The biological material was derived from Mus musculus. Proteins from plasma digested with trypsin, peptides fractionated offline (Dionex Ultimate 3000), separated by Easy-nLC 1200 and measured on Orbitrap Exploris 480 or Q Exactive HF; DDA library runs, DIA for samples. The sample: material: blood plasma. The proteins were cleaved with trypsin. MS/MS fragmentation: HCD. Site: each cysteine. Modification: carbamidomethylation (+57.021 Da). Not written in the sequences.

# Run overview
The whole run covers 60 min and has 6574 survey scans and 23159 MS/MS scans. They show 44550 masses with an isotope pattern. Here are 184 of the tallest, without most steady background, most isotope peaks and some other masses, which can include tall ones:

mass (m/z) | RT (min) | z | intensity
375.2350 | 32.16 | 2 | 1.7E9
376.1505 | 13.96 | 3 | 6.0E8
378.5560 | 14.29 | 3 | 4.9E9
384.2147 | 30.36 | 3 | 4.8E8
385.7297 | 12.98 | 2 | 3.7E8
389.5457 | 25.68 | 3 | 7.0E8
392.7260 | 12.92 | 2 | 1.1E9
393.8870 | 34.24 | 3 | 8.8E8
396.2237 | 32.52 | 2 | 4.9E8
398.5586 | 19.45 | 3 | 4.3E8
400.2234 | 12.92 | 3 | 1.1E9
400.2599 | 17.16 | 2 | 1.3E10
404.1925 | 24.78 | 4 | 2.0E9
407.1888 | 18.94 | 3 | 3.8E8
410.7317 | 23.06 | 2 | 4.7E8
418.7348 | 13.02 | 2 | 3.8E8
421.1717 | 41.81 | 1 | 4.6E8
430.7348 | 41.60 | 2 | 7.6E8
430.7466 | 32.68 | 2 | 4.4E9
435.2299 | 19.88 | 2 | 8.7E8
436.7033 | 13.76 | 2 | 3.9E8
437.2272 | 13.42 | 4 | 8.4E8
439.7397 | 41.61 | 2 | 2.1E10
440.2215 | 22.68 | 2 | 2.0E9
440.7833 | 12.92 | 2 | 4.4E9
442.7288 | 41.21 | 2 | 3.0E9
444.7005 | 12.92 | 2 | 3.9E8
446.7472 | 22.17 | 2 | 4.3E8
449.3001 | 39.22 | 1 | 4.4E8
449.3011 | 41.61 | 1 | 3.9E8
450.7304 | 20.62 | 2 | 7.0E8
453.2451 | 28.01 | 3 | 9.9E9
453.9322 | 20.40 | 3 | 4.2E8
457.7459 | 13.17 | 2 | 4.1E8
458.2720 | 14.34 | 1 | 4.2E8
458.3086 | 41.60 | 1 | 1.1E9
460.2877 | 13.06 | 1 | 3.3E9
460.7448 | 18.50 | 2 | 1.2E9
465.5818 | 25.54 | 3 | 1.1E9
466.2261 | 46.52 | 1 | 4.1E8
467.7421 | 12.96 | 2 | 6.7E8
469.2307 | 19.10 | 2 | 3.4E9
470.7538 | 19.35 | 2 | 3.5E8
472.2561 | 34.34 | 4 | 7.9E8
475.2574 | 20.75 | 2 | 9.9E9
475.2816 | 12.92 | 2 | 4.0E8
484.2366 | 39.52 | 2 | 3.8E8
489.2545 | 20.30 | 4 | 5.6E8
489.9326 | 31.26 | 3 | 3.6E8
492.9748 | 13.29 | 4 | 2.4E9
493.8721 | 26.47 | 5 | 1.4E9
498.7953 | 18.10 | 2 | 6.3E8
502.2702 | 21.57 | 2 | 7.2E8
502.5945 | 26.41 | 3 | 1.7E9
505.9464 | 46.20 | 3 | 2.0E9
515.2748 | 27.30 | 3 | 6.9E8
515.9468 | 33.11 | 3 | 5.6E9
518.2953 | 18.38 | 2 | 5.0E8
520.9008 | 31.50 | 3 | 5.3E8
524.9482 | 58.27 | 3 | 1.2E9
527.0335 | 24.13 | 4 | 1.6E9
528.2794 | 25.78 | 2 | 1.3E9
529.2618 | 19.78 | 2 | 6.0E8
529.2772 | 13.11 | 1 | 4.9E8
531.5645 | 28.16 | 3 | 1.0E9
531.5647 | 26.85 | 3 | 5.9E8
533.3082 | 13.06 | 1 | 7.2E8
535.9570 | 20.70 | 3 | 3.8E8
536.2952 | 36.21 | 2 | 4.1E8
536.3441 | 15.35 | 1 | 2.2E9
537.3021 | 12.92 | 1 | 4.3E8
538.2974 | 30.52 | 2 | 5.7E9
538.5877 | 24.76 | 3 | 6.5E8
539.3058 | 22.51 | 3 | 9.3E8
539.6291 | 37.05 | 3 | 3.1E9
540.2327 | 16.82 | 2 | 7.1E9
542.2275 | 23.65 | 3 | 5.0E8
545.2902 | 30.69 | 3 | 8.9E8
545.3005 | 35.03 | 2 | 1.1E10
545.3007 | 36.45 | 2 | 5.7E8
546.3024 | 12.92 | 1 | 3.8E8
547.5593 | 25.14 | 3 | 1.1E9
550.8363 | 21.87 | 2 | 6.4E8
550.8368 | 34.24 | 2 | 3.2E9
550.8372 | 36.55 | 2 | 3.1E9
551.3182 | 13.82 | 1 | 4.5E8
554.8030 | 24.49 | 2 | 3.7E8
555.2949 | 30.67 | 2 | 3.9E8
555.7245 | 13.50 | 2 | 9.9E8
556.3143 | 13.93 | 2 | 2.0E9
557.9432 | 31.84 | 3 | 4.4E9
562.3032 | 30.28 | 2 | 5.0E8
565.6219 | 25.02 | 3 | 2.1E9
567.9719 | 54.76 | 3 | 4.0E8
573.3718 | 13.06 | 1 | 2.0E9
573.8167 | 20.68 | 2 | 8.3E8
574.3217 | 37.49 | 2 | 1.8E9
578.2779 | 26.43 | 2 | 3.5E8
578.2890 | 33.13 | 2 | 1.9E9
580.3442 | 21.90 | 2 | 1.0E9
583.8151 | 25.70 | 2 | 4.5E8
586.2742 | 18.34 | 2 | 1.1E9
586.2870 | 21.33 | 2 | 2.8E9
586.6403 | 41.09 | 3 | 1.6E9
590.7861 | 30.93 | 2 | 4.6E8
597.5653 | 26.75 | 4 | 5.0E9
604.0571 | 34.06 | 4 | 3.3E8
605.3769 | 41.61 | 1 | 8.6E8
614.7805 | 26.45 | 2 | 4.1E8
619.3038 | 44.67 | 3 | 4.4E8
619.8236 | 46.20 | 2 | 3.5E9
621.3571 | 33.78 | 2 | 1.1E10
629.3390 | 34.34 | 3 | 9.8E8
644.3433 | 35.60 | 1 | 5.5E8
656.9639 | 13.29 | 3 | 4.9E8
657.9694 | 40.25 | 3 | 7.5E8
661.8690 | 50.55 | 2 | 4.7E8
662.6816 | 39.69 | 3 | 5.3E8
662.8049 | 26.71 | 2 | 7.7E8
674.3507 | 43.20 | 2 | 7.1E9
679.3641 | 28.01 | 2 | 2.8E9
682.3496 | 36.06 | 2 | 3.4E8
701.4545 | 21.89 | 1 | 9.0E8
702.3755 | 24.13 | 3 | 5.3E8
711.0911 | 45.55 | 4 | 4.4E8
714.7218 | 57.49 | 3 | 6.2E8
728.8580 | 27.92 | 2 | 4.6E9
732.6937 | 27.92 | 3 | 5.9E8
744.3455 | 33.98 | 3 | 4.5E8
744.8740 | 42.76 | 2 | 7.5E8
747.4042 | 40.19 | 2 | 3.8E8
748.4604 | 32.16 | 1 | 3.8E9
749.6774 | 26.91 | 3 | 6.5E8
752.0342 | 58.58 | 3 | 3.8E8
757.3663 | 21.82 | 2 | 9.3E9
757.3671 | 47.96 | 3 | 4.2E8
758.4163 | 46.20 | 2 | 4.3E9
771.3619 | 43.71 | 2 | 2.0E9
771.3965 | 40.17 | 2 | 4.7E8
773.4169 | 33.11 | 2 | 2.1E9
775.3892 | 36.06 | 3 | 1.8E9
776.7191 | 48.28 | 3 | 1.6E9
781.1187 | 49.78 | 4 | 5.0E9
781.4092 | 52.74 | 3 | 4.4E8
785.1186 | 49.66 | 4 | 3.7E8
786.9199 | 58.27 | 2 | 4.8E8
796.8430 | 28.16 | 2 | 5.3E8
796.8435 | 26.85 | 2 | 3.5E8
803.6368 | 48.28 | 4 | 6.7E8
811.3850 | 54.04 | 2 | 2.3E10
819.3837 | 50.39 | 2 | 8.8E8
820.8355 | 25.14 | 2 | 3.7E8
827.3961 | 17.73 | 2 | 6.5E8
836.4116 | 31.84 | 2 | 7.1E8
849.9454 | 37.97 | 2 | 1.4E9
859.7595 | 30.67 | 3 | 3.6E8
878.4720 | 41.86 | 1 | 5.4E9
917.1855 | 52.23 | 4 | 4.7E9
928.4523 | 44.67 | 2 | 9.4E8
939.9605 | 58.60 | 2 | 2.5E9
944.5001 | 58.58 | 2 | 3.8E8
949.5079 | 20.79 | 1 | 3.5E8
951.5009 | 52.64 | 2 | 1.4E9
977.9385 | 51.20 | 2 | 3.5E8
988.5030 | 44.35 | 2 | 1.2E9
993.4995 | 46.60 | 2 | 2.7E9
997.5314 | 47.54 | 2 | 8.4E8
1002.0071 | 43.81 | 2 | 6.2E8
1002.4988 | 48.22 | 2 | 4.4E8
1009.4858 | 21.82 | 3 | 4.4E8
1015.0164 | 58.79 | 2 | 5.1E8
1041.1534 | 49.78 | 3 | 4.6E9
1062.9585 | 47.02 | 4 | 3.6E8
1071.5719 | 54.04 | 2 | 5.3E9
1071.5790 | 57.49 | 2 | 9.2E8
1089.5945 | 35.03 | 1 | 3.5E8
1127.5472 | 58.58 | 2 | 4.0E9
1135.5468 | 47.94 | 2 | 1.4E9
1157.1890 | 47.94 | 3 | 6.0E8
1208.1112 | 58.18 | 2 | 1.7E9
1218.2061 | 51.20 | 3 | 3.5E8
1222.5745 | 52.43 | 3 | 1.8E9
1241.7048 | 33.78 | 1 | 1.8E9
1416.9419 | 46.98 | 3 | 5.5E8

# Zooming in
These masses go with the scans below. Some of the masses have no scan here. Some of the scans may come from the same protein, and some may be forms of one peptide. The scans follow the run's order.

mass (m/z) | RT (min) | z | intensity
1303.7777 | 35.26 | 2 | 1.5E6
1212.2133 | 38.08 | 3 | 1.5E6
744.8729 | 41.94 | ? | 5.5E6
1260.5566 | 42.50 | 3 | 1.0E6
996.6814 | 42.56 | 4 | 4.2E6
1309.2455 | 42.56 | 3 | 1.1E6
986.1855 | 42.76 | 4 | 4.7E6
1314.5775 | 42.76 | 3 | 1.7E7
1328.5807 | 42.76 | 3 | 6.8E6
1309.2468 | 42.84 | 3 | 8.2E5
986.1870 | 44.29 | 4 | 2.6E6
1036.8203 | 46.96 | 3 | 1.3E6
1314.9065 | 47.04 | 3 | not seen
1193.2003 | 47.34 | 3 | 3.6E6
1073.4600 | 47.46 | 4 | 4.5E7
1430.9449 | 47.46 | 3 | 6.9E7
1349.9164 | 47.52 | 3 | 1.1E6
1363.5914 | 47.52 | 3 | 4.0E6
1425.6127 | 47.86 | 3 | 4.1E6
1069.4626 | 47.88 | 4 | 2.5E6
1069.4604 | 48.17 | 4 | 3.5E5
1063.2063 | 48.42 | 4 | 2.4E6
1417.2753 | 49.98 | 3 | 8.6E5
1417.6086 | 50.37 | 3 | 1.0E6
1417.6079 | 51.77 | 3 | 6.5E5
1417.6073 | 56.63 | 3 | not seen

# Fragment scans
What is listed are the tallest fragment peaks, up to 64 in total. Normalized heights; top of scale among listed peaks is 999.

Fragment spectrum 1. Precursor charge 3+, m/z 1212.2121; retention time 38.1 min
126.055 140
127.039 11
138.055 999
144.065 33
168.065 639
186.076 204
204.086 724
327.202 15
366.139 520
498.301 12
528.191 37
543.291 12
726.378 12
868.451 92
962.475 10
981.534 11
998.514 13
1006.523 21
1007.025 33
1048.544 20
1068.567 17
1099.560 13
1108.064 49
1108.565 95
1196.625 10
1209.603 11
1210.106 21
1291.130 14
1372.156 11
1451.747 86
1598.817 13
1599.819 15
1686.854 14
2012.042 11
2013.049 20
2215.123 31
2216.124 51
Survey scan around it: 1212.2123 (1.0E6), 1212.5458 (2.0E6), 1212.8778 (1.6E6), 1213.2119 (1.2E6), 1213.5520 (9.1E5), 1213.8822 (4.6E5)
Annotation: 498.30 [y4], 868.45 [y8], 981.53 [y9 +L], 1068.57 [y10 +S], 1196.63 [y11 +Q], 1451.75 [y14 +PSA], 726.38 [y14^2], 1598.82 [y15 +F], 327.20 [b3 +VNL], 543.29 [b5-H2O], 138.06 [ox HexNAc fragment], 144.07 [ox HexNAc fragment], 168.07 [ox HexNAc-2H2O], 186.08 [ox HexNAc-H2O], 204.09 [ox HexNAc], 366.14 [ox HexHexNAc], 528.19 [ox Hex2HexNAc], 1006.52 [Y0^2], 1108.06 [Y1^2], 1209.60 [Y2^2], 2012.04 [Y0], 2215.12 [Y1], 1007.03 [Y0^2+i], 1108.57 [Y1^2+i], 1210.11 [Y2^2+i], 1599.82 [y15+i], 2013.05 [Y0+i], 2216.12 [Y1+i]
Candidate: VN[Glycan:HexNAc4Hex5]LSFPSAQSLPASDTHLK, good, 90%
From: Pregnancy zone protein (Pzp, Q61838)

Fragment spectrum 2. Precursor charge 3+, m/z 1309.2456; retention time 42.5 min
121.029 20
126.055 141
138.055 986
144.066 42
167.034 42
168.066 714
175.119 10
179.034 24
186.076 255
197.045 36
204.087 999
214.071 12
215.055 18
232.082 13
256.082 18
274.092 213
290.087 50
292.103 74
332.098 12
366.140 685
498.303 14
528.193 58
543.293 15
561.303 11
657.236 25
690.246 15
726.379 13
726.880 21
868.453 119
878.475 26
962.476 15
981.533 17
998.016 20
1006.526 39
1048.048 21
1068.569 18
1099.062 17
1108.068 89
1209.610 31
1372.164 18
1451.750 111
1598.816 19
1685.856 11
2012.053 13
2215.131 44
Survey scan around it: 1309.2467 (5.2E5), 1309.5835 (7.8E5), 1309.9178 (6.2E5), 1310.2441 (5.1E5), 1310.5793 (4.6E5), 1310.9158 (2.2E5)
Annotation: 498.30 [y4], 868.45 [y8], 981.53 [y9 +L], 1068.57 [y10 +S], 1451.75 [y14], 726.38 [y14^2], 1598.82 [y15 +F], 1685.86 [y16 +S], 561.30 [b5], 543.29 [b5-H2O], 138.06 [ox HexNAc fragment], 144.07 [ox HexNAc fragment], 168.07 [ox HexNAc-2H2O], 186.08 [ox HexNAc-H2O], 204.09 [ox HexNAc], 274.09 [ox NeuAc-H2O], 292.10 [ox NeuAc], 366.14 [ox HexHexNAc], 528.19 [ox Hex2HexNAc], 657.24 [ox HexHexNAcNeuAc], 1006.53 [Y0^2], 1108.07 [Y1^2], 1209.61 [Y2^2], 2012.05 [Y0], 2215.13 [Y1], 726.88 [y14^2+i]
Candidate: VN[Glycan:HexNAc4Hex5NeuAc1]LSFPSAQSLPASDTHLK, good, 90%
From: Pregnancy zone protein (Pzp, Q61838)

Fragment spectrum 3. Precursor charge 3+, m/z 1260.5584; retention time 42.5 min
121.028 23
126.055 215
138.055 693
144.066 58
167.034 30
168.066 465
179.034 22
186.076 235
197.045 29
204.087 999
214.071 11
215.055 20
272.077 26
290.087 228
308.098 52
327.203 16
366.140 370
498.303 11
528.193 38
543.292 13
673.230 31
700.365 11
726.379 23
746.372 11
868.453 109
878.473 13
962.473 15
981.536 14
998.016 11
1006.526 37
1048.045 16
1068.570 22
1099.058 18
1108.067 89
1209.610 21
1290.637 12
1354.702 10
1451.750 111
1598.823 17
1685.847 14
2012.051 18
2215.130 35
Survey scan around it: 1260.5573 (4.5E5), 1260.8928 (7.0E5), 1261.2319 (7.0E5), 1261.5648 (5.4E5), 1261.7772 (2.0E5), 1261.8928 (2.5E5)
Annotation: 498.30 [y4], 700.37 [y6 +SD], 868.45 [y8 +PA], 981.54 [y9 +L], 1068.57 [y10 +S], 1354.70 [y13 +SAQ], 1451.75 [y14 +P], 726.38 [y14^2], 1598.82 [y15 +F], 1685.85 [y16 +S], 327.20 [b3 +VNL], 543.29 [b5-H2O], 138.06 [ox HexNAc fragment], 144.07 [ox HexNAc fragment], 168.07 [ox HexNAc-2H2O], 186.08 [ox HexNAc-H2O], 204.09 [ox HexNAc], 290.09 [ox NeuGc-H2O], 308.10 [ox NeuGc], 366.14 [ox HexHexNAc], 528.19 [ox Hex2HexNAc], 1006.53 [Y0^2], 1108.07 [Y1^2], 1209.61 [Y2^2], 1290.64 [Y3^2], 2012.05 [Y0], 2215.13 [Y1]
Candidate: VN[Glycan:HexNAc4Hex4NeuGc1]LSFPSAQSLPASDTHLK, good, 90%
From: Pregnancy zone protein (Pzp, Q61838)

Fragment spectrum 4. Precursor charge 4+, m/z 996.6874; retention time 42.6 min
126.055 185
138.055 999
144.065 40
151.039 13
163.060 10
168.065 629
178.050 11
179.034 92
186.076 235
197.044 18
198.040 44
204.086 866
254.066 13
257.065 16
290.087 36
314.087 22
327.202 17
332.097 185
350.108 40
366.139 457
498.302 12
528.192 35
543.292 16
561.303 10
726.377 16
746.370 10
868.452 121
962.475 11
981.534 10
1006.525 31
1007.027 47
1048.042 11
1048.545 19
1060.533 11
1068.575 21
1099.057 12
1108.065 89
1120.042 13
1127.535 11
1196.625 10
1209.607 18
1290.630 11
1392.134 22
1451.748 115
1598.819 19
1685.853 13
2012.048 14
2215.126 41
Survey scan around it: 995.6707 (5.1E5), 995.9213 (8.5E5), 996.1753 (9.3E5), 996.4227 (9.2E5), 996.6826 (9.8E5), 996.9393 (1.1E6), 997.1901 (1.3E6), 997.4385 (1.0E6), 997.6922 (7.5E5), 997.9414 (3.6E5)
Annotation: 498.30 [y4], 868.45 [y8], 981.53 [y9 +L], 1068.58 [y10 +S], 1196.63 [y11 +Q], 1451.75 [y14 +PSA], 726.38 [y14^2], 1598.82 [y15 +F], 1685.85 [y16 +S], 327.20 [b3 +VNL], 561.30 [b5 +SF], 543.29 [b5-H2O], 138.06 [ox HexNAc fragment], 144.07 [ox HexNAc fragment], 168.07 [ox HexNAc-2H2O], 186.08 [ox HexNAc-H2O], 204.09 [ox HexNAc], 366.14 [ox HexHexNAc], 528.19 [ox Hex2HexNAc], 1006.53 [Y0^2], 1108.07 [Y1^2], 1209.61 [Y2^2], 1290.63 [Y3^2], 2012.05 [Y0], 2215.13 [Y1], 1007.03 [Y0^2+i]
Candidate: VNLSFPSAQSLPASDTHLK carrying about 1972 Da of N-glycan of unsettled composition, good, 90%
From: Pregnancy zone protein (Pzp, Q61838)

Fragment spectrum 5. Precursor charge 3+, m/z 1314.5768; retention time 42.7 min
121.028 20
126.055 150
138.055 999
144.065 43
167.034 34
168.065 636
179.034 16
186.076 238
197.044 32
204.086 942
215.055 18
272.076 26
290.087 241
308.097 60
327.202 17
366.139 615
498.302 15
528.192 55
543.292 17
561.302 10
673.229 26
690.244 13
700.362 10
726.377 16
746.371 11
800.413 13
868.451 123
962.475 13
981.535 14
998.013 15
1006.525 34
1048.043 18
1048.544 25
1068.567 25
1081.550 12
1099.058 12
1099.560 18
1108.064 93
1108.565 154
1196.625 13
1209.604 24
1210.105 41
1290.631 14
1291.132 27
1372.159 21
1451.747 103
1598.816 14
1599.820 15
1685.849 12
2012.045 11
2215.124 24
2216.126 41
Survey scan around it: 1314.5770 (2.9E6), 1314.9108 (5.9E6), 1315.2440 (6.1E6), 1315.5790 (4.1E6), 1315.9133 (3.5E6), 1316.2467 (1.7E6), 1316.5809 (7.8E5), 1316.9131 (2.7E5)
Annotation: 498.30 [y4], 700.36 [y6 +SD], 868.45 [y8 +PA], 981.54 [y9 +L], 1068.57 [y10 +S], 1196.63 [y11 +Q], 1451.75 [y14 +PSA], 726.38 [y14^2], 1598.82 [y15 +F], 1685.85 [y16 +S], 327.20 [b3 +VNL], 561.30 [b5 +SF], 543.29 [b5-H2O], 138.06 [ox HexNAc fragment], 144.07 [ox HexNAc fragment], 168.07 [ox HexNAc-2H2O], 186.08 [ox HexNAc-H2O], 204.09 [ox HexNAc], 290.09 [ox NeuGc-H2O], 308.10 [ox NeuGc], 366.14 [ox HexHexNAc], 528.19 [ox Hex2HexNAc], 1006.53 [Y0^2], 1108.06 [Y1^2], 1209.60 [Y2^2], 1290.63 [Y3^2], 2012.05 [Y0], 2215.12 [Y1], 1108.57 [Y1^2+i], 1210.11 [Y2^2+i], 1291.13 [Y3^2+i], 1599.82 [y15+i], 2216.13 [Y1+i]
Candidate: VN[Glycan:HexNAc4Hex5NeuGc1]LSFPSAQSLPASDTHLK, good, 90%
From: Pregnancy zone protein (Pzp, Q61838)

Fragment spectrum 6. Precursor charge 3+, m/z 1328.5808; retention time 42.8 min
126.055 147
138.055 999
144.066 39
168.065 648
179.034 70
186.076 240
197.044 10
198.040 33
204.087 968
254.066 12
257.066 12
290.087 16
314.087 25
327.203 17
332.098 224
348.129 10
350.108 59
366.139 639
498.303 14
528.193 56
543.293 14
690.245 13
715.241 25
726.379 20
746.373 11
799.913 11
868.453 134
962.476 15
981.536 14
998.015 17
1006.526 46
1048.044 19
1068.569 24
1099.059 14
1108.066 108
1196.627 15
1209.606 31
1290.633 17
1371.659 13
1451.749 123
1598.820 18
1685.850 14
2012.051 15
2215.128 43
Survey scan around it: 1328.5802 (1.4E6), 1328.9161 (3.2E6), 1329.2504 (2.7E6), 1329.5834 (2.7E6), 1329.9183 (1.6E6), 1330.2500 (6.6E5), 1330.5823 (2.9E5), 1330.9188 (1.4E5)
Annotation: 498.30 [y4], 868.45 [y8], 981.54 [y9 +L], 1068.57 [y10 +S], 1196.63 [y11 +Q], 1451.75 [y14 +PSA], 726.38 [y14^2], 1598.82 [y15 +F], 799.91 [y15^2], 1685.85 [y16 +S], 327.20 [b3 +VNL], 543.29 [b5-H2O], 138.06 [ox HexNAc fragment], 144.07 [ox HexNAc fragment], 168.07 [ox HexNAc-2H2O], 186.08 [ox HexNAc-H2O], 204.09 [ox HexNAc], 366.14 [ox HexHexNAc], 528.19 [ox Hex2HexNAc], 1006.53 [Y0^2], 1108.07 [Y1^2], 1209.61 [Y2^2], 1290.63 [Y3^2], 1371.66 [Y4^2], 2012.05 [Y0], 2215.13 [Y1]
Candidate: VNLSFPSAQSLPASDTHLK carrying about 1972 Da of N-glycan of unsettled composition, good, 90%
From: Pregnancy zone protein (Pzp, Q61838)

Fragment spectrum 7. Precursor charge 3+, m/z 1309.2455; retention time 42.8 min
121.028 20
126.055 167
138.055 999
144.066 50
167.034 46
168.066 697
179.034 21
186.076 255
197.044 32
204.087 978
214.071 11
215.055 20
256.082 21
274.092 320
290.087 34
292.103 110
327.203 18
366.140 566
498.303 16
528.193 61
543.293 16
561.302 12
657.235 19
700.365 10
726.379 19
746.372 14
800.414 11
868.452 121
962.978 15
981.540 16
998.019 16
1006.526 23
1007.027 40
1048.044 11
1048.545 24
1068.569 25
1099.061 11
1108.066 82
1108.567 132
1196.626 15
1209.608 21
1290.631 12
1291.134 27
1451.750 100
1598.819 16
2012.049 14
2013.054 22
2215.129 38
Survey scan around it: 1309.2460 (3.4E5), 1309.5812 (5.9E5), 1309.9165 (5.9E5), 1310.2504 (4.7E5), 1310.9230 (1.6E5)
Annotation: 498.30 [y4], 700.37 [y6 +SD], 868.45 [y8 +PA], 981.54 [y9 +L], 1068.57 [y10 +S], 1196.63 [y11 +Q], 1451.75 [y14 +PSA], 726.38 [y14^2], 1598.82 [y15 +F], 327.20 [b3 +VNL], 561.30 [b5 +SF], 543.29 [b5-H2O], 138.06 [ox HexNAc fragment], 144.07 [ox HexNAc fragment], 168.07 [ox HexNAc-2H2O], 186.08 [ox HexNAc-H2O], 204.09 [ox HexNAc], 274.09 [ox NeuAc-H2O], 292.10 [ox NeuAc], 366.14 [ox HexHexNAc], 528.19 [ox Hex2HexNAc], 657.24 [ox HexHexNAcNeuAc], 1006.53 [Y0^2], 1108.07 [Y1^2], 1209.61 [Y2^2], 1290.63 [Y3^2], 2012.05 [Y0], 2215.13 [Y1], 1007.03 [Y0^2+i], 1108.57 [Y1^2+i], 1291.13 [Y3^2+i], 2013.05 [Y0+i]
Candidate: VN[Glycan:HexNAc4Hex5NeuAc1]LSFPSAQSLPASDTHLK, good, 90%
From: Pregnancy zone protein (Pzp, Q61838)

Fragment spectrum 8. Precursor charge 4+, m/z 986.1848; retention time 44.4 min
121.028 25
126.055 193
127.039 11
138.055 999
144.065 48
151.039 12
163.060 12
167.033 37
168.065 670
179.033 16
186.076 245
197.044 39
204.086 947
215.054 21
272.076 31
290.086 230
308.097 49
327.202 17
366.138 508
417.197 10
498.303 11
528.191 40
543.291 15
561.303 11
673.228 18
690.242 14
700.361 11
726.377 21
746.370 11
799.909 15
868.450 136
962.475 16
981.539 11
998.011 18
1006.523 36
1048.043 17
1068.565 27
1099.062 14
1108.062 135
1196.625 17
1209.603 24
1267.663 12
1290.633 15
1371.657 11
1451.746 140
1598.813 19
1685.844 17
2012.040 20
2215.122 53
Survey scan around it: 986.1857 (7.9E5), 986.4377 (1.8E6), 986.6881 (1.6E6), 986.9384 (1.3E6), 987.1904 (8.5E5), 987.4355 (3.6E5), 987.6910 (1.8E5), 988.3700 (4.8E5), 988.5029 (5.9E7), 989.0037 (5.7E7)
Annotation: 498.30 [y4], 700.36 [y6 +SD], 868.45 [y8 +PA], 981.54 [y9 +L], 1068.57 [y10 +S], 1196.63 [y11 +Q], 1267.66 [y12 +A], 1451.75 [y14 +PS], 726.38 [y14^2], 1598.81 [y15 +F], 799.91 [y15^2], 1685.84 [y16 +S], 327.20 [b3 +VNL], 561.30 [b5 +SF], 543.29 [b5-H2O], 138.06 [ox HexNAc fragment], 144.07 [ox HexNAc fragment], 168.07 [ox HexNAc-2H2O], 186.08 [ox HexNAc-H2O], 204.09 [ox HexNAc], 290.09 [ox NeuGc-H2O], 308.10 [ox NeuGc], 366.14 [ox HexHexNAc], 528.19 [ox Hex2HexNAc], 1006.52 [Y0^2], 1108.06 [Y1^2], 1209.60 [Y2^2], 1290.63 [Y3^2], 1371.66 [Y4^2], 2012.04 [Y0], 2215.12 [Y1]
Candidate: VN[Glycan:HexNAc4Hex5NeuGc1]LSFPSAQSLPASDTHLK, good, 90%
From: Pregnancy zone protein (Pzp, Q61838)

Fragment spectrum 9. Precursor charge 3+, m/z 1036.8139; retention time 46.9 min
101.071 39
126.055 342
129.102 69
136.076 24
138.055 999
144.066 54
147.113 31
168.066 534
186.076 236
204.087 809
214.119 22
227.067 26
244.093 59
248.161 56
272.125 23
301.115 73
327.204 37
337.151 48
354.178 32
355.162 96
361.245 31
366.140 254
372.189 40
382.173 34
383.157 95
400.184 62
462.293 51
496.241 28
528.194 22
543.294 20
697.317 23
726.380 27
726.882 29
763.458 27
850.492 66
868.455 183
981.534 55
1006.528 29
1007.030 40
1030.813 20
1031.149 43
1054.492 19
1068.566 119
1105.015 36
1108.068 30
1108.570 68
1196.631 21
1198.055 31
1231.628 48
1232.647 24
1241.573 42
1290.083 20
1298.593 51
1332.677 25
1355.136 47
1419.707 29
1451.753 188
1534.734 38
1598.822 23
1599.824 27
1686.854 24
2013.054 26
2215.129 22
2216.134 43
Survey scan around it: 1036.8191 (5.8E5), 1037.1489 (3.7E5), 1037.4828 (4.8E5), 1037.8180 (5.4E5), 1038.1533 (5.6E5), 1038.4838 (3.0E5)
Annotation: 147.11 [y1 +K], 868.46 [y8], 981.53 [y9 +L], 1068.57 [y10 +S], 1196.63 [y11 +Q], 1451.75 [y14 +PSA], 726.38 [y14^2], 1598.82 [y15 +F], 214.12 [b2 +VN], 327.20 [b3 +L], 129.10 [y1-H2O], 543.29 [b5-H2O], 138.06 [ox HexNAc fragment], 144.07 [ox HexNAc fragment], 168.07 [ox HexNAc-2H2O], 186.08 [ox HexNAc-H2O], 204.09 [ox HexNAc], 366.14 [ox HexHexNAc], 528.19 [ox Hex2HexNAc], 1006.53 [Y0^2], 1108.07 [Y1^2], 2215.13 [Y1], 101.07 [imm(Q)], 726.88 [y14^2+i], 1007.03 [Y0^2+i], 1108.57 [Y1^2+i], 1599.82 [y15+i], 2216.13 [Y1+i]
Candidate: VN[Glycan:HexNAc3Hex3]LSFPSAQSLPASDTHLK with an M+1 precursor, good, 90%
From: Pregnancy zone protein (Pzp, Q61838)

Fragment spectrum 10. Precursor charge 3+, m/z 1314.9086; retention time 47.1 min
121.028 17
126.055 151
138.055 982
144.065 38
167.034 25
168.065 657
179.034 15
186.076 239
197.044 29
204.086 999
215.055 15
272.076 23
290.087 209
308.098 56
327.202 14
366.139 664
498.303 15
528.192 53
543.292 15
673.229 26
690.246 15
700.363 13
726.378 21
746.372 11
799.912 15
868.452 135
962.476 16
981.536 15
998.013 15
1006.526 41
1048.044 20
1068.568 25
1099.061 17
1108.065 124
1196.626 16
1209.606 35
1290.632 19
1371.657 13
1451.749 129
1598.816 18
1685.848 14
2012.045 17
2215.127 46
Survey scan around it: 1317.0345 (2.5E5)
Annotation: 498.30 [y4], 700.36 [y6 +SD], 868.45 [y8 +PA], 981.54 [y9 +L], 1068.57 [y10 +S], 1196.63 [y11 +Q], 1451.75 [y14 +PSA], 726.38 [y14^2], 1598.82 [y15 +F], 799.91 [y15^2], 1685.85 [y16 +S], 327.20 [b3 +VNL], 543.29 [b5-H2O], 138.06 [ox HexNAc fragment], 144.07 [ox HexNAc fragment], 168.07 [ox HexNAc-2H2O], 186.08 [ox HexNAc-H2O], 204.09 [ox HexNAc], 290.09 [ox NeuGc-H2O], 308.10 [ox NeuGc], 366.14 [ox HexHexNAc], 528.19 [ox Hex2HexNAc], 1006.53 [Y0^2], 1108.07 [Y1^2], 1209.61 [Y2^2], 1290.63 [Y3^2], 1371.66 [Y4^2], 2012.05 [Y0], 2215.13 [Y1]
Candidate: VN[Glycan:HexNAc4Hex5NeuGc1]LSFPSAQSLPASDTHLK with an M+1 precursor, good, 90%
From: Pregnancy zone protein (Pzp, Q61838)

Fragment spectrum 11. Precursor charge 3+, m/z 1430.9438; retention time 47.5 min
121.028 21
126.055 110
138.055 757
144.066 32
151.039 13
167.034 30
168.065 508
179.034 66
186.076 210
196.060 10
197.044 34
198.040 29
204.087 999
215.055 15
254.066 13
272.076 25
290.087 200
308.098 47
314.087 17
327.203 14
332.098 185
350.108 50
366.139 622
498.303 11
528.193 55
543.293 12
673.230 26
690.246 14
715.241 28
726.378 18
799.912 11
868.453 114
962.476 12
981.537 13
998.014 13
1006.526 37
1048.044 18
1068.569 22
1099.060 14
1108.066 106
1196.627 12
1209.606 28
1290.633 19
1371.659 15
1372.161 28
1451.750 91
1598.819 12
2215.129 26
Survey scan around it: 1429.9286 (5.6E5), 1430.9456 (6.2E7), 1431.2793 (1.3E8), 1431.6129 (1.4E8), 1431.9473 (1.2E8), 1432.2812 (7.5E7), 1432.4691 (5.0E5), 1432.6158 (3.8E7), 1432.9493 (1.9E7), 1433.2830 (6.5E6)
Annotation: 498.30 [y4], 868.45 [y8], 981.54 [y9 +L], 1068.57 [y10 +S], 1196.63 [y11 +Q], 1451.75 [y14 +PSA], 726.38 [y14^2], 1598.82 [y15 +F], 799.91 [y15^2], 327.20 [b3 +VNL], 543.29 [b5-H2O], 138.06 [ox HexNAc fragment], 144.07 [ox HexNAc fragment], 168.07 [ox HexNAc-2H2O], 186.08 [ox HexNAc-H2O], 204.09 [ox HexNAc], 290.09 [ox NeuGc-H2O], 308.10 [ox NeuGc], 366.14 [ox HexHexNAc], 528.19 [ox Hex2HexNAc], 1006.53 [Y0^2], 1108.07 [Y1^2], 1209.61 [Y2^2], 1290.63 [Y3^2], 1371.66 [Y4^2], 2215.13 [Y1], 1372.16 [Y4^2+i]
Candidate: VN[Glycan:HexNAc5Hex4NeuGc2]LSFPSAQSLPASDTHLK with an M+1 precursor, good, 90%
From: Pregnancy zone protein (Pzp, Q61838)

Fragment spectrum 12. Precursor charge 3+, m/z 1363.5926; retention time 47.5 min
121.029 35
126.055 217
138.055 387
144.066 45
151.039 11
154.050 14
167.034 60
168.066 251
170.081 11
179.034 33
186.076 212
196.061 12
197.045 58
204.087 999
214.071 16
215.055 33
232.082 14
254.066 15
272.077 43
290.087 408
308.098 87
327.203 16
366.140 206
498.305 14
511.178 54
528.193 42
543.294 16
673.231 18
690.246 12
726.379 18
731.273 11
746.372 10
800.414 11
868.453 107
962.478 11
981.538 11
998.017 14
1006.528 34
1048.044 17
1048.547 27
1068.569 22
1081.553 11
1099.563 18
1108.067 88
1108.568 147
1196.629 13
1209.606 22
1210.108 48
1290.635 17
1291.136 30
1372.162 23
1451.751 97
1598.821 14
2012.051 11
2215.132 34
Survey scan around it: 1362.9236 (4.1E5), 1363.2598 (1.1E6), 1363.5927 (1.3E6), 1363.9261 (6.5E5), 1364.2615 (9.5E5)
Annotation: 498.31 [y4], 868.45 [y8], 981.54 [y9 +L], 1068.57 [y10 +S], 1196.63 [y11 +Q], 1451.75 [y14 +PSA], 726.38 [y14^2], 1598.82 [y15 +F], 327.20 [b3 +VNL], 543.29 [b5-H2O], 138.06 [ox HexNAc fragment], 144.07 [ox HexNAc fragment], 168.07 [ox HexNAc-2H2O], 186.08 [ox HexNAc-H2O], 204.09 [ox HexNAc], 290.09 [ox NeuGc-H2O], 308.10 [ox NeuGc], 366.14 [ox HexHexNAc], 528.19 [ox Hex2HexNAc], 1006.53 [Y0^2], 1108.07 [Y1^2], 1209.61 [Y2^2], 1290.64 [Y3^2], 2012.05 [Y0], 2215.13 [Y1], 1108.57 [Y1^2+i], 1210.11 [Y2^2+i], 1291.14 [Y3^2+i]
Candidate: VN[Glycan:HexNAc4Hex4NeuGc2]LSFPSAQSLPASDTHLK with an M+2 precursor, good, 90%
From: Pregnancy zone protein (Pzp, Q61838)

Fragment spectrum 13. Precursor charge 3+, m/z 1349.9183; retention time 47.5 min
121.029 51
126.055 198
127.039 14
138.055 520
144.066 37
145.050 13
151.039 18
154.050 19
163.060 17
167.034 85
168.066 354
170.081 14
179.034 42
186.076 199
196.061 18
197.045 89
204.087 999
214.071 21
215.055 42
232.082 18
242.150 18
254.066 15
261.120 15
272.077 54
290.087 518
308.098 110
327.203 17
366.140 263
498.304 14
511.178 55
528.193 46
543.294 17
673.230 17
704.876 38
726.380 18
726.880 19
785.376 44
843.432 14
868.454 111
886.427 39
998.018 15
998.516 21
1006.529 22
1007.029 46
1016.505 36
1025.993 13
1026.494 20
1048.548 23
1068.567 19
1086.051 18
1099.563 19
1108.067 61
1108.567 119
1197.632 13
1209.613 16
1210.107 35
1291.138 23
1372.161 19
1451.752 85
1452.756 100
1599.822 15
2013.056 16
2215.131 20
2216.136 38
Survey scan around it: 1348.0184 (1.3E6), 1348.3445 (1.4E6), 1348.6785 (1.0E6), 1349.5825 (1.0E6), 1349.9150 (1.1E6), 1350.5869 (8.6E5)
Annotation: 498.30 [y4], 868.45 [y8], 1068.57 [y10 +SL], 1451.75 [y14], 726.38 [y14^2], 843.43 [y16^2 +SF], 327.20 [b3 +VNL], 543.29 [b5-H2O], 138.06 [ox HexNAc fragment], 144.07 [ox HexNAc fragment], 168.07 [ox HexNAc-2H2O], 186.08 [ox HexNAc-H2O], 204.09 [ox HexNAc], 290.09 [ox NeuGc-H2O], 308.10 [ox NeuGc], 366.14 [ox HexHexNAc], 528.19 [ox Hex2HexNAc], 1006.53 [Y0^2], 1108.07 [Y1^2], 1209.61 [Y2^2], 2215.13 [Y1], 726.88 [y14^2+i], 1007.03 [Y0^2+i], 1108.57 [Y1^2+i], 1210.11 [Y2^2+i], 1452.76 [y14+i], 2216.14 [Y1+i]
Candidate: VN[Glycan:HexNAc3Hex5NeuGc2]LSFPSAQSLPASDTHLK with an M+2 precursor, good, 90%
From: Pregnancy zone protein (Pzp, Q61838)

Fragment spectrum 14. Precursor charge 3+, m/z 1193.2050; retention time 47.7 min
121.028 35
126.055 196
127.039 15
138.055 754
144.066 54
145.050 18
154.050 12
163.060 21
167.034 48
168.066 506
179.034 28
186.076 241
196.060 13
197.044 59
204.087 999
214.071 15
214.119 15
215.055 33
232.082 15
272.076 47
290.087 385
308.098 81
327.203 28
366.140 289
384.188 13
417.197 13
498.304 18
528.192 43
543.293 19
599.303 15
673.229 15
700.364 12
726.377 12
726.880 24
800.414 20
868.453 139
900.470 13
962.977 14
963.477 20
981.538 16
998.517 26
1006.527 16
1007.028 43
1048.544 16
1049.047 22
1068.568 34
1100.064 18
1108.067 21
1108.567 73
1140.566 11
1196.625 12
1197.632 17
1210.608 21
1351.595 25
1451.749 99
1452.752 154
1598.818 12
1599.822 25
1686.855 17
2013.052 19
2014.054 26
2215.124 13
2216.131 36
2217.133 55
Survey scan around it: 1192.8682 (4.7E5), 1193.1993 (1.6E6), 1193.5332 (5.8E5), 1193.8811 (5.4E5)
Annotation: 498.30 [y4], 700.36 [y6 +SD], 868.45 [y8 +PA], 981.54 [y9 +L], 1068.57 [y10 +S], 1196.63 [y11 +Q], 1451.75 [y14 +PSA], 726.38 [y14^2], 1598.82 [y15 +F], 214.12 [b2 +VN], 327.20 [b3 +L], 543.29 [b5-H2O], 138.06 [ox HexNAc fragment], 144.07 [ox HexNAc fragment], 168.07 [ox HexNAc-2H2O], 186.08 [ox HexNAc-H2O], 204.09 [ox HexNAc], 290.09 [ox NeuGc-H2O], 308.10 [ox NeuGc], 366.14 [ox HexHexNAc], 528.19 [ox Hex2HexNAc], 1006.53 [Y0^2], 1108.07 [Y1^2], 2215.12 [Y1], 384.19 [int. PSAQ], 726.88 [y14^2+i], 1007.03 [Y0^2+i], 1108.57 [Y1^2+i], 1197.63 [y11+i], 1452.75 [y14+i], 1599.82 [y15+i], 2216.13 [Y1+i], 2217.13 [Y1+2i]
Candidate: VN[Glycan:HexNAc3Hex4NeuGc1]LSFPSAQSLPASDTHLK with an M+1 precursor, good, 90%
From: Pregnancy zone protein (Pzp, Q61838)

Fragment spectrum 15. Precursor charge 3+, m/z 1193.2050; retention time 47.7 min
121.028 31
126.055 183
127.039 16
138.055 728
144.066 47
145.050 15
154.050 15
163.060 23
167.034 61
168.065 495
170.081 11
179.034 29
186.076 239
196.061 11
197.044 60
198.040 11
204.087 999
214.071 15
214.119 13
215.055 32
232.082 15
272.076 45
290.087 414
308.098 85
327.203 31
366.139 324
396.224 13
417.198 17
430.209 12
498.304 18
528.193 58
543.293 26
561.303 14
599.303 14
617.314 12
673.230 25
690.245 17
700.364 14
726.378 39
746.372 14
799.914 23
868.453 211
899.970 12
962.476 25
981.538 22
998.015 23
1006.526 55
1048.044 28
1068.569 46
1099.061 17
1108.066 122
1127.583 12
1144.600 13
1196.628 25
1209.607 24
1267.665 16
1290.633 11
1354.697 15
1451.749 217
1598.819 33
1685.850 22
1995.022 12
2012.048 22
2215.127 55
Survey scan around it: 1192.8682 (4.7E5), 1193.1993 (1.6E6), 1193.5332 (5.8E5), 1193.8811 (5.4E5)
Annotation: 498.30 [y4], 700.36 [y6 +SD], 868.45 [y8 +PA], 981.54 [y9 +L], 1068.57 [y10 +S], 1196.63 [y11 +Q], 1267.67 [y12 +A], 1354.70 [y13 +S], 1451.75 [y14 +P], 726.38 [y14^2], 1598.82 [y15 +F], 799.91 [y15^2], 1685.85 [y16 +S], 899.97 [y17^2 +L], 214.12 [b2 +VN], 327.20 [b3 +L], 561.30 [b5 +SF], 1144.60 [b11], 396.22 [b4-H2O], 543.29 [b5-H2O], 1127.58 [b11-NH3], 138.06 [ox HexNAc fragment], 144.07 [ox HexNAc fragment], 168.07 [ox HexNAc-2H2O], 186.08 [ox HexNAc-H2O], 204.09 [ox HexNAc], 290.09 [ox NeuGc-H2O], 308.10 [ox NeuGc], 366.14 [ox HexHexNAc], 528.19 [ox Hex2HexNAc], 1006.53 [Y0^2], 1108.07 [Y1^2], 1209.61 [Y2^2], 1290.63 [Y3^2], 2012.05 [Y0], 2215.13 [Y1]
Candidate: VN[Glycan:HexNAc3Hex4NeuGc1]LSFPSAQSLPASDTHLK with an M+1 precursor, good, 90%
From: Pregnancy zone protein (Pzp, Q61838)

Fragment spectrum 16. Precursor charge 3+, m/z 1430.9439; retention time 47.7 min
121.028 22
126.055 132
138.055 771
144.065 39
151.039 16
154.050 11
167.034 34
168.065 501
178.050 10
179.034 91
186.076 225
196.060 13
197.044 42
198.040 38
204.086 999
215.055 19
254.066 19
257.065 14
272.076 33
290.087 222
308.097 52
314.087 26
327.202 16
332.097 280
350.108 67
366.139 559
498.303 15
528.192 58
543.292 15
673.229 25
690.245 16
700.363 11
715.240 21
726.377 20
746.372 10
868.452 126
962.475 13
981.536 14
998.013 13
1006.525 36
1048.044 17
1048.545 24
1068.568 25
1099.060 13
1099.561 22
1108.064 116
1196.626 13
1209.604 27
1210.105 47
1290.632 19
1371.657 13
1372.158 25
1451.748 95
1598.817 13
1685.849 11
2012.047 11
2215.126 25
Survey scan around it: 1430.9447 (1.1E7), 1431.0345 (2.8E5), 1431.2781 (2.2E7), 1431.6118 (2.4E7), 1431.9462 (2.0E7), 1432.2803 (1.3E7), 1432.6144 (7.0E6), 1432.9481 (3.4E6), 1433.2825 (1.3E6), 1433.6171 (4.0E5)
Annotation: 498.30 [y4], 700.36 [y6 +SD], 868.45 [y8 +PA], 981.54 [y9 +L], 1068.57 [y10 +S], 1196.63 [y11 +Q], 1451.75 [y14 +PSA], 726.38 [y14^2], 1598.82 [y15 +F], 1685.85 [y16 +S], 327.20 [b3 +VNL], 543.29 [b5-H2O], 138.06 [ox HexNAc fragment], 144.07 [ox HexNAc fragment], 168.07 [ox HexNAc-2H2O], 186.08 [ox HexNAc-H2O], 204.09 [ox HexNAc], 290.09 [ox NeuGc-H2O], 308.10 [ox NeuGc], 366.14 [ox HexHexNAc], 528.19 [ox Hex2HexNAc], 1006.53 [Y0^2], 1108.06 [Y1^2], 1209.60 [Y2^2], 1290.63 [Y3^2], 1371.66 [Y4^2], 2012.05 [Y0], 2215.13 [Y1], 1210.11 [Y2^2+i], 1372.16 [Y4^2+i]
Candidate: VN[Glycan:HexNAc5Hex4NeuGc2]LSFPSAQSLPASDTHLK with an M+1 precursor, good, 90%
From: Pregnancy zone protein (Pzp, Q61838)

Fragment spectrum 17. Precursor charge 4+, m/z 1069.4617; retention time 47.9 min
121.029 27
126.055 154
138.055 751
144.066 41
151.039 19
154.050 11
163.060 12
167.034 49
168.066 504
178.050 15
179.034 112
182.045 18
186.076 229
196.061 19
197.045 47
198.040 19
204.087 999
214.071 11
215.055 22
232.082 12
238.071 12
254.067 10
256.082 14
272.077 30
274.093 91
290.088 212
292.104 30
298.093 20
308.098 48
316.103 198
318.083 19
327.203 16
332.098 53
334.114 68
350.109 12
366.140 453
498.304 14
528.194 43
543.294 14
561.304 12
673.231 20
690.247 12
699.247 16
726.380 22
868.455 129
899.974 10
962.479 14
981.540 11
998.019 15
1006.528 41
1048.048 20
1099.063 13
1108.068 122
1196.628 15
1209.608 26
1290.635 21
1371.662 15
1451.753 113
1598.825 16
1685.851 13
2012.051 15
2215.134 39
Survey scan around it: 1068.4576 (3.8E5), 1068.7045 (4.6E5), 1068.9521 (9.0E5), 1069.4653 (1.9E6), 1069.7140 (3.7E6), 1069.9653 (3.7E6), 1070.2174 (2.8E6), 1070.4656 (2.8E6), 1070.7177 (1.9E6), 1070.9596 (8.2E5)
Annotation: 498.30 [y4], 868.46 [y8], 981.54 [y9 +L], 1196.63 [y11 +QS], 1451.75 [y14 +PSA], 726.38 [y14^2], 1598.83 [y15 +F], 1685.85 [y16 +S], 899.97 [y17^2 +L], 327.20 [b3 +VNL], 561.30 [b5 +SF], 543.29 [b5-H2O], 138.06 [ox HexNAc fragment], 144.07 [ox HexNAc fragment], 168.07 [ox HexNAc-2H2O], 186.08 [ox HexNAc-H2O], 204.09 [ox HexNAc], 274.09 [ox NeuAc-H2O], 290.09 [ox NeuGc-H2O], 292.10 [ox NeuAc], 308.10 [ox NeuGc], 366.14 [ox HexHexNAc], 528.19 [ox Hex2HexNAc], 1006.53 [Y0^2], 1108.07 [Y1^2], 1209.61 [Y2^2], 1290.64 [Y3^2], 1371.66 [Y4^2], 2012.05 [Y0], 2215.13 [Y1]
Candidate: VN[Glycan:HexNAc5Hex4NeuAc1NeuGc1]LSFPSAQSLPASDTHLK with an M+1 precursor, good, 90%
From: Pregnancy zone protein (Pzp, Q61838)

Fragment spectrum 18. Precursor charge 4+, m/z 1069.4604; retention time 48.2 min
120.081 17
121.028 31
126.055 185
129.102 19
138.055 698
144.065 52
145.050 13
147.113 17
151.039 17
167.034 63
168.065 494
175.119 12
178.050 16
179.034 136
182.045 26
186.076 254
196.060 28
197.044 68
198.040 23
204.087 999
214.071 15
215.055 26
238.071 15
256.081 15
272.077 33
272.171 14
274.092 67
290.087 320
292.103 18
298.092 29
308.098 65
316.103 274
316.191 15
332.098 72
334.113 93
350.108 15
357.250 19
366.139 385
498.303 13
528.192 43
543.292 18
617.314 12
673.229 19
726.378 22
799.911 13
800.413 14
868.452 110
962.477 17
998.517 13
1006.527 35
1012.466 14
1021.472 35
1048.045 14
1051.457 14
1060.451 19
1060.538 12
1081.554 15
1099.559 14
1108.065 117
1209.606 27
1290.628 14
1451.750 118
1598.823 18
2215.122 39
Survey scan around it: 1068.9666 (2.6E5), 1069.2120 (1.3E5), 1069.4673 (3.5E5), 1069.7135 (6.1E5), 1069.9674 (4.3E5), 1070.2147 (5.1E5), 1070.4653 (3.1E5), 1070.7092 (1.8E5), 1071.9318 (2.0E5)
Annotation: 147.11 [y1 +K], 498.30 [y4 +THL], 868.45 [y8], 1451.75 [y14], 726.38 [y14^2], 1598.82 [y15 +F], 799.91 [y15^2], 129.10 [y1-H2O], 543.29 [b5-H2O], 138.06 [ox HexNAc fragment], 144.07 [ox HexNAc fragment], 168.07 [ox HexNAc-2H2O], 186.08 [ox HexNAc-H2O], 204.09 [ox HexNAc], 274.09 [ox NeuAc-H2O], 290.09 [ox NeuGc-H2O], 292.10 [ox NeuAc], 308.10 [ox NeuGc], 366.14 [ox HexHexNAc], 528.19 [ox Hex2HexNAc], 1006.53 [Y0^2], 1108.07 [Y1^2], 1209.61 [Y2^2], 1290.63 [Y3^2], 2215.12 [Y1], 120.08 [imm(F)], 800.41 [y15^2+i]
Candidate: VN[Glycan:HexNAc5Hex4NeuAc1NeuGc1]LSFPSAQSLPASDTHLK with an M+1 precursor, good, 90%
From: Pregnancy zone protein (Pzp, Q61838)

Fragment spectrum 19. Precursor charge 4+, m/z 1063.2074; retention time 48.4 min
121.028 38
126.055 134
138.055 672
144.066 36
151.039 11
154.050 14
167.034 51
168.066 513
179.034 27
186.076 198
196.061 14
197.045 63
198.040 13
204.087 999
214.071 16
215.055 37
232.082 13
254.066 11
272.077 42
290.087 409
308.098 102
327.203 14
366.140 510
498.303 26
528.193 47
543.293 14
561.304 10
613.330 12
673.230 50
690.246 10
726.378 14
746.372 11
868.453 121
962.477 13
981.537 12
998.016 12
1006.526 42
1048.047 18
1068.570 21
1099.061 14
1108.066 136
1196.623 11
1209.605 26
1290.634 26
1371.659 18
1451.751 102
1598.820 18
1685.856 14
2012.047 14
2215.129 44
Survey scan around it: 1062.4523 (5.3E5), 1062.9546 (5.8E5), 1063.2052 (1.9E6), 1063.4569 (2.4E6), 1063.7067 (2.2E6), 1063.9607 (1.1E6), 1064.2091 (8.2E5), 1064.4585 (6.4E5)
Annotation: 498.30 [y4], 613.33 [y5 +D], 868.45 [y8 +PAS], 981.54 [y9 +L], 1068.57 [y10 +S], 1196.62 [y11 +Q], 1451.75 [y14 +PSA], 726.38 [y14^2], 1598.82 [y15 +F], 1685.86 [y16 +S], 327.20 [b3 +VNL], 561.30 [b5 +SF], 543.29 [b5-H2O], 138.06 [ox HexNAc fragment], 144.07 [ox HexNAc fragment], 168.07 [ox HexNAc-2H2O], 186.08 [ox HexNAc-H2O], 204.09 [ox HexNAc], 290.09 [ox NeuGc-H2O], 308.10 [ox NeuGc], 366.14 [ox HexHexNAc], 528.19 [ox Hex2HexNAc], 1006.53 [Y0^2], 1108.07 [Y1^2], 1209.61 [Y2^2], 1290.63 [Y3^2], 1371.66 [Y4^2], 2012.05 [Y0], 2215.13 [Y1]
Candidate: VN[Glycan:HexNAc4Hex5NeuGc2]LSFPSAQSLPASDTHLK with an M+1 precursor, good, 90%
From: Pregnancy zone protein (Pzp, Q61838)

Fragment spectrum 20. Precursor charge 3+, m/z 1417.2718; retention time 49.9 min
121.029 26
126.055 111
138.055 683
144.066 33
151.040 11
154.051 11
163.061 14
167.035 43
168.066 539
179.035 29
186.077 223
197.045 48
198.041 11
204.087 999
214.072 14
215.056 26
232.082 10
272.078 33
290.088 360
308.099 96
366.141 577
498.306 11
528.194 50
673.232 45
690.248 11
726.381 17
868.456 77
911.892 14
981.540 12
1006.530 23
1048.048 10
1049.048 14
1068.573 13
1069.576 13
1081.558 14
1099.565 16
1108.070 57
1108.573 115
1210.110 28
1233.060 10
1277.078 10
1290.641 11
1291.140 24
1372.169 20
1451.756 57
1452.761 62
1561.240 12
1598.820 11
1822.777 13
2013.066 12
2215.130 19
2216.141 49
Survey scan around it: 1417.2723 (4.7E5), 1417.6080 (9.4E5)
Annotation: 498.31 [y4], 868.46 [y8], 981.54 [y9 +L], 1068.57 [y10 +S], 1451.76 [y14], 726.38 [y14^2], 1598.82 [y15 +F], 138.06 [ox HexNAc fragment], 144.07 [ox HexNAc fragment], 168.07 [ox HexNAc-2H2O], 186.08 [ox HexNAc-H2O], 204.09 [ox HexNAc], 290.09 [ox NeuGc-H2O], 308.10 [ox NeuGc], 366.14 [ox HexHexNAc], 528.19 [ox Hex2HexNAc], 1006.53 [Y0^2], 1108.07 [Y1^2], 1290.64 [Y3^2], 2215.13 [Y1], 1069.58 [y10+i], 1108.57 [Y1^2+i], 1291.14 [Y3^2+i], 1452.76 [y14+i], 2216.14 [Y1+i]
Candidate: VN[Glycan:HexNAc4Hex5NeuGc2]LSFPSAQSLPASDTHLK with an M+1 precursor, good, 90%
From: Pregnancy zone protein (Pzp, Q61838)

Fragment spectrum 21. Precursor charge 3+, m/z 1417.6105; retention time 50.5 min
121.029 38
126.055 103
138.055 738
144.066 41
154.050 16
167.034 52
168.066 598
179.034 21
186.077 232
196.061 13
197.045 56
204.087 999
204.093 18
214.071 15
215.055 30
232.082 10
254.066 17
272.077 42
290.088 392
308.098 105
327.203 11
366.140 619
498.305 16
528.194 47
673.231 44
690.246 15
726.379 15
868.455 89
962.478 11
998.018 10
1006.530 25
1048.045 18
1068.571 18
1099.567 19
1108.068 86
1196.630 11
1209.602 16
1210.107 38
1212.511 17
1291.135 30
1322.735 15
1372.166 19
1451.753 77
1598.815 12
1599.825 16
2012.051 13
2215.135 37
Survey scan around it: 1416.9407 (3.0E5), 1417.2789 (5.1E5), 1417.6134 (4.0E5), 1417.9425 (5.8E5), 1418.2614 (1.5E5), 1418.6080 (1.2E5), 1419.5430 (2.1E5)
Annotation: 498.31 [y4], 868.46 [y8], 1068.57 [y10 +SL], 1196.63 [y11 +Q], 1451.75 [y14 +PSA], 726.38 [y14^2], 1598.82 [y15 +F], 327.20 [b3 +VNL], 138.06 [ox HexNAc fragment], 144.07 [ox HexNAc fragment], 168.07 [ox HexNAc-2H2O], 186.08 [ox HexNAc-H2O], 204.09 [ox HexNAc], 290.09 [ox NeuGc-H2O], 308.10 [ox NeuGc], 366.14 [ox HexHexNAc], 528.19 [ox Hex2HexNAc], 1006.53 [Y0^2], 1108.07 [Y1^2], 1209.60 [Y2^2], 2012.05 [Y0], 2215.14 [Y1], 1210.11 [Y2^2+i], 1599.83 [y15+i]
Candidate: VN[Glycan:HexNAc4Hex5NeuGc2]LSFPSAQSLPASDTHLK with an M+2 precursor, good, 90%
From: Pregnancy zone protein (Pzp, Q61838)

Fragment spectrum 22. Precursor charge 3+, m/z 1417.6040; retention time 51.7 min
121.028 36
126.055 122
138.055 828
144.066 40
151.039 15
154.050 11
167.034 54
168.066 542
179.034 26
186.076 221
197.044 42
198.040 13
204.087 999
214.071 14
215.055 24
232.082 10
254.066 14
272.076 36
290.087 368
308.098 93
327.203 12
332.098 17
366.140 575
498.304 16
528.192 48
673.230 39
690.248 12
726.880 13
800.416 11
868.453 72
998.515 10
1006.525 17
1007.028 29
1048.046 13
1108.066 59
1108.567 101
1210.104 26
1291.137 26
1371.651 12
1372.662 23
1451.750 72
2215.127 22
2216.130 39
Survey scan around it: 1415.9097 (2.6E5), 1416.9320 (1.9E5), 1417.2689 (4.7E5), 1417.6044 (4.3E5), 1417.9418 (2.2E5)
Annotation: 498.30 [y4], 868.45 [y8], 1451.75 [y14], 327.20 [b3 +VNL], 138.06 [ox HexNAc fragment], 144.07 [ox HexNAc fragment], 168.07 [ox HexNAc-2H2O], 186.08 [ox HexNAc-H2O], 204.09 [ox HexNAc], 290.09 [ox NeuGc-H2O], 308.10 [ox NeuGc], 366.14 [ox HexHexNAc], 528.19 [ox Hex2HexNAc], 1006.53 [Y0^2], 1108.07 [Y1^2], 1371.65 [Y4^2], 2215.13 [Y1], 1007.03 [Y0^2+i], 1108.57 [Y1^2+i], 2216.13 [Y1+i]
Candidate: VN[Glycan:HexNAc4Hex5NeuGc2]LSFPSAQSLPASDTHLK with an M+2 precursor, good, 90%
From: Pregnancy zone protein (Pzp, Q61838)

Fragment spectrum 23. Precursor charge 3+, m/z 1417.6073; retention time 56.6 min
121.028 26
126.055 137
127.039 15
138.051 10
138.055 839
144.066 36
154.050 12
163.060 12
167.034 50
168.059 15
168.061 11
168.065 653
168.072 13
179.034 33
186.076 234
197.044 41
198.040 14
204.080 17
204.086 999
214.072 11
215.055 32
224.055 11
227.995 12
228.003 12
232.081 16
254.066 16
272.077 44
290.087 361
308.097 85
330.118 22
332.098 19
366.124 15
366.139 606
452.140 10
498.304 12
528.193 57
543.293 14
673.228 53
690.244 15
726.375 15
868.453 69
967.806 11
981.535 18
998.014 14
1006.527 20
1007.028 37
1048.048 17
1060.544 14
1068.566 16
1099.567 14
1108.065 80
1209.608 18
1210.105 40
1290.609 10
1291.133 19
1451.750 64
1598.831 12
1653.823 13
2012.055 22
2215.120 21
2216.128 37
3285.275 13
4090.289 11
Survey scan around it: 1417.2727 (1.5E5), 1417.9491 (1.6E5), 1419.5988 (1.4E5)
Annotation: 498.30 [y4], 868.45 [y8], 981.54 [y9 +L], 1068.57 [y10 +S], 1451.75 [y14], 726.38 [y14^2], 1598.83 [y15 +F], 543.29 [b5-H2O], 138.06 [ox HexNAc fragment], 144.07 [ox HexNAc fragment], 168.07 [ox HexNAc-2H2O], 186.08 [ox HexNAc-H2O], 204.09 [ox HexNAc], 290.09 [ox NeuGc-H2O], 308.10 [ox NeuGc], 366.14 [ox HexHexNAc], 528.19 [ox Hex2HexNAc], 1006.53 [Y0^2], 1108.07 [Y1^2], 1209.61 [Y2^2], 2012.06 [Y0], 2215.12 [Y1], 1007.03 [Y0^2+i], 1210.11 [Y2^2+i], 2216.13 [Y1+i]
Candidate: VN[Glycan:HexNAc4Hex5NeuGc2]LSFPSAQSLPASDTHLK with an M+2 precursor, good, 90%
From: Pregnancy zone protein (Pzp, Q61838)

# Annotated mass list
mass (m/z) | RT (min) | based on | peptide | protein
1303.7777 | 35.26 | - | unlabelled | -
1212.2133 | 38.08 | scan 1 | VN[Glycan:HexNAc4Hex5]LSFPSAQSLPASDTHLK | Pzp
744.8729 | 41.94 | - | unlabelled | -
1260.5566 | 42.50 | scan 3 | VN[Glycan:HexNAc4Hex4NeuGc1]LSFPSAQSLPASDTHLK | Pzp
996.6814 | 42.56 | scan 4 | VNLSFPSAQSLPASDTHLK plus an N-glycan near 1972 Da; its composition is open | Pzp
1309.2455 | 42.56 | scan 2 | VN[Glycan:HexNAc4Hex5NeuAc1]LSFPSAQSLPASDTHLK | Pzp
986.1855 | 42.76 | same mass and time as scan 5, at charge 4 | VN[Glycan:HexNAc4Hex5NeuGc1]LSFPSAQSLPASDTHLK | Pzp
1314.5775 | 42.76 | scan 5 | VN[Glycan:HexNAc4Hex5NeuGc1]LSFPSAQSLPASDTHLK | Pzp
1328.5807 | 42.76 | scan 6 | VNLSFPSAQSLPASDTHLK with an N-glycan of about 1972 Da, composition not settled | Pzp
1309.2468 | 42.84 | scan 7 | VN[Glycan:HexNAc4Hex5NeuAc1]LSFPSAQSLPASDTHLK | Pzp
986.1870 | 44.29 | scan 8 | VN[Glycan:HexNAc4Hex5NeuGc1]LSFPSAQSLPASDTHLK | Pzp
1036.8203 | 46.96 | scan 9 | VN[Glycan:HexNAc3Hex3]LSFPSAQSLPASDTHLK with an M+1 precursor | Pzp
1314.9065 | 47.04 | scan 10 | VN[Glycan:HexNAc4Hex5NeuGc1]LSFPSAQSLPASDTHLK with an M+1 precursor | Pzp
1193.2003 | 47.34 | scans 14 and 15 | VN[Glycan:HexNAc3Hex4NeuGc1]LSFPSAQSLPASDTHLK with an M+1 precursor | Pzp
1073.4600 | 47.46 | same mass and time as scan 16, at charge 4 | VN[Glycan:HexNAc5Hex4NeuGc2]LSFPSAQSLPASDTHLK with an M+1 precursor | Pzp
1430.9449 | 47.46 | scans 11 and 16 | VN[Glycan:HexNAc5Hex4NeuGc2]LSFPSAQSLPASDTHLK with an M+1 precursor | Pzp
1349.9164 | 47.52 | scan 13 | VN[Glycan:HexNAc3Hex5NeuGc2]LSFPSAQSLPASDTHLK with an M+2 precursor | Pzp
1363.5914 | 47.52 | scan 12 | VN[Glycan:HexNAc4Hex4NeuGc2]LSFPSAQSLPASDTHLK with an M+2 precursor | Pzp
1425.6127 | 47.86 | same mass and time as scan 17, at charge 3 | VN[Glycan:HexNAc5Hex4NeuAc1NeuGc1]LSFPSAQSLPASDTHLK with an M+1 precursor | Pzp
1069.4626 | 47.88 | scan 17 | VN[Glycan:HexNAc5Hex4NeuAc1NeuGc1]LSFPSAQSLPASDTHLK with an M+1 precursor | Pzp
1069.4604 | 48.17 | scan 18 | VN[Glycan:HexNAc5Hex4NeuAc1NeuGc1]LSFPSAQSLPASDTHLK with an M+1 precursor | Pzp
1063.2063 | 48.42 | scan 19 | VN[Glycan:HexNAc4Hex5NeuGc2]LSFPSAQSLPASDTHLK with an M+1 precursor | Pzp
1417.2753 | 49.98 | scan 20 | VN[Glycan:HexNAc4Hex5NeuGc2]LSFPSAQSLPASDTHLK with an M+1 precursor | Pzp
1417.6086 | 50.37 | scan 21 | VN[Glycan:HexNAc4Hex5NeuGc2]LSFPSAQSLPASDTHLK with an M+2 precursor | Pzp
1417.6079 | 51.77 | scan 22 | VN[Glycan:HexNAc4Hex5NeuGc2]LSFPSAQSLPASDTHLK with an M+2 precursor | Pzp
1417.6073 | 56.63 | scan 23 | VN[Glycan:HexNAc4Hex5NeuGc2]LSFPSAQSLPASDTHLK with an M+2 precursor | Pzp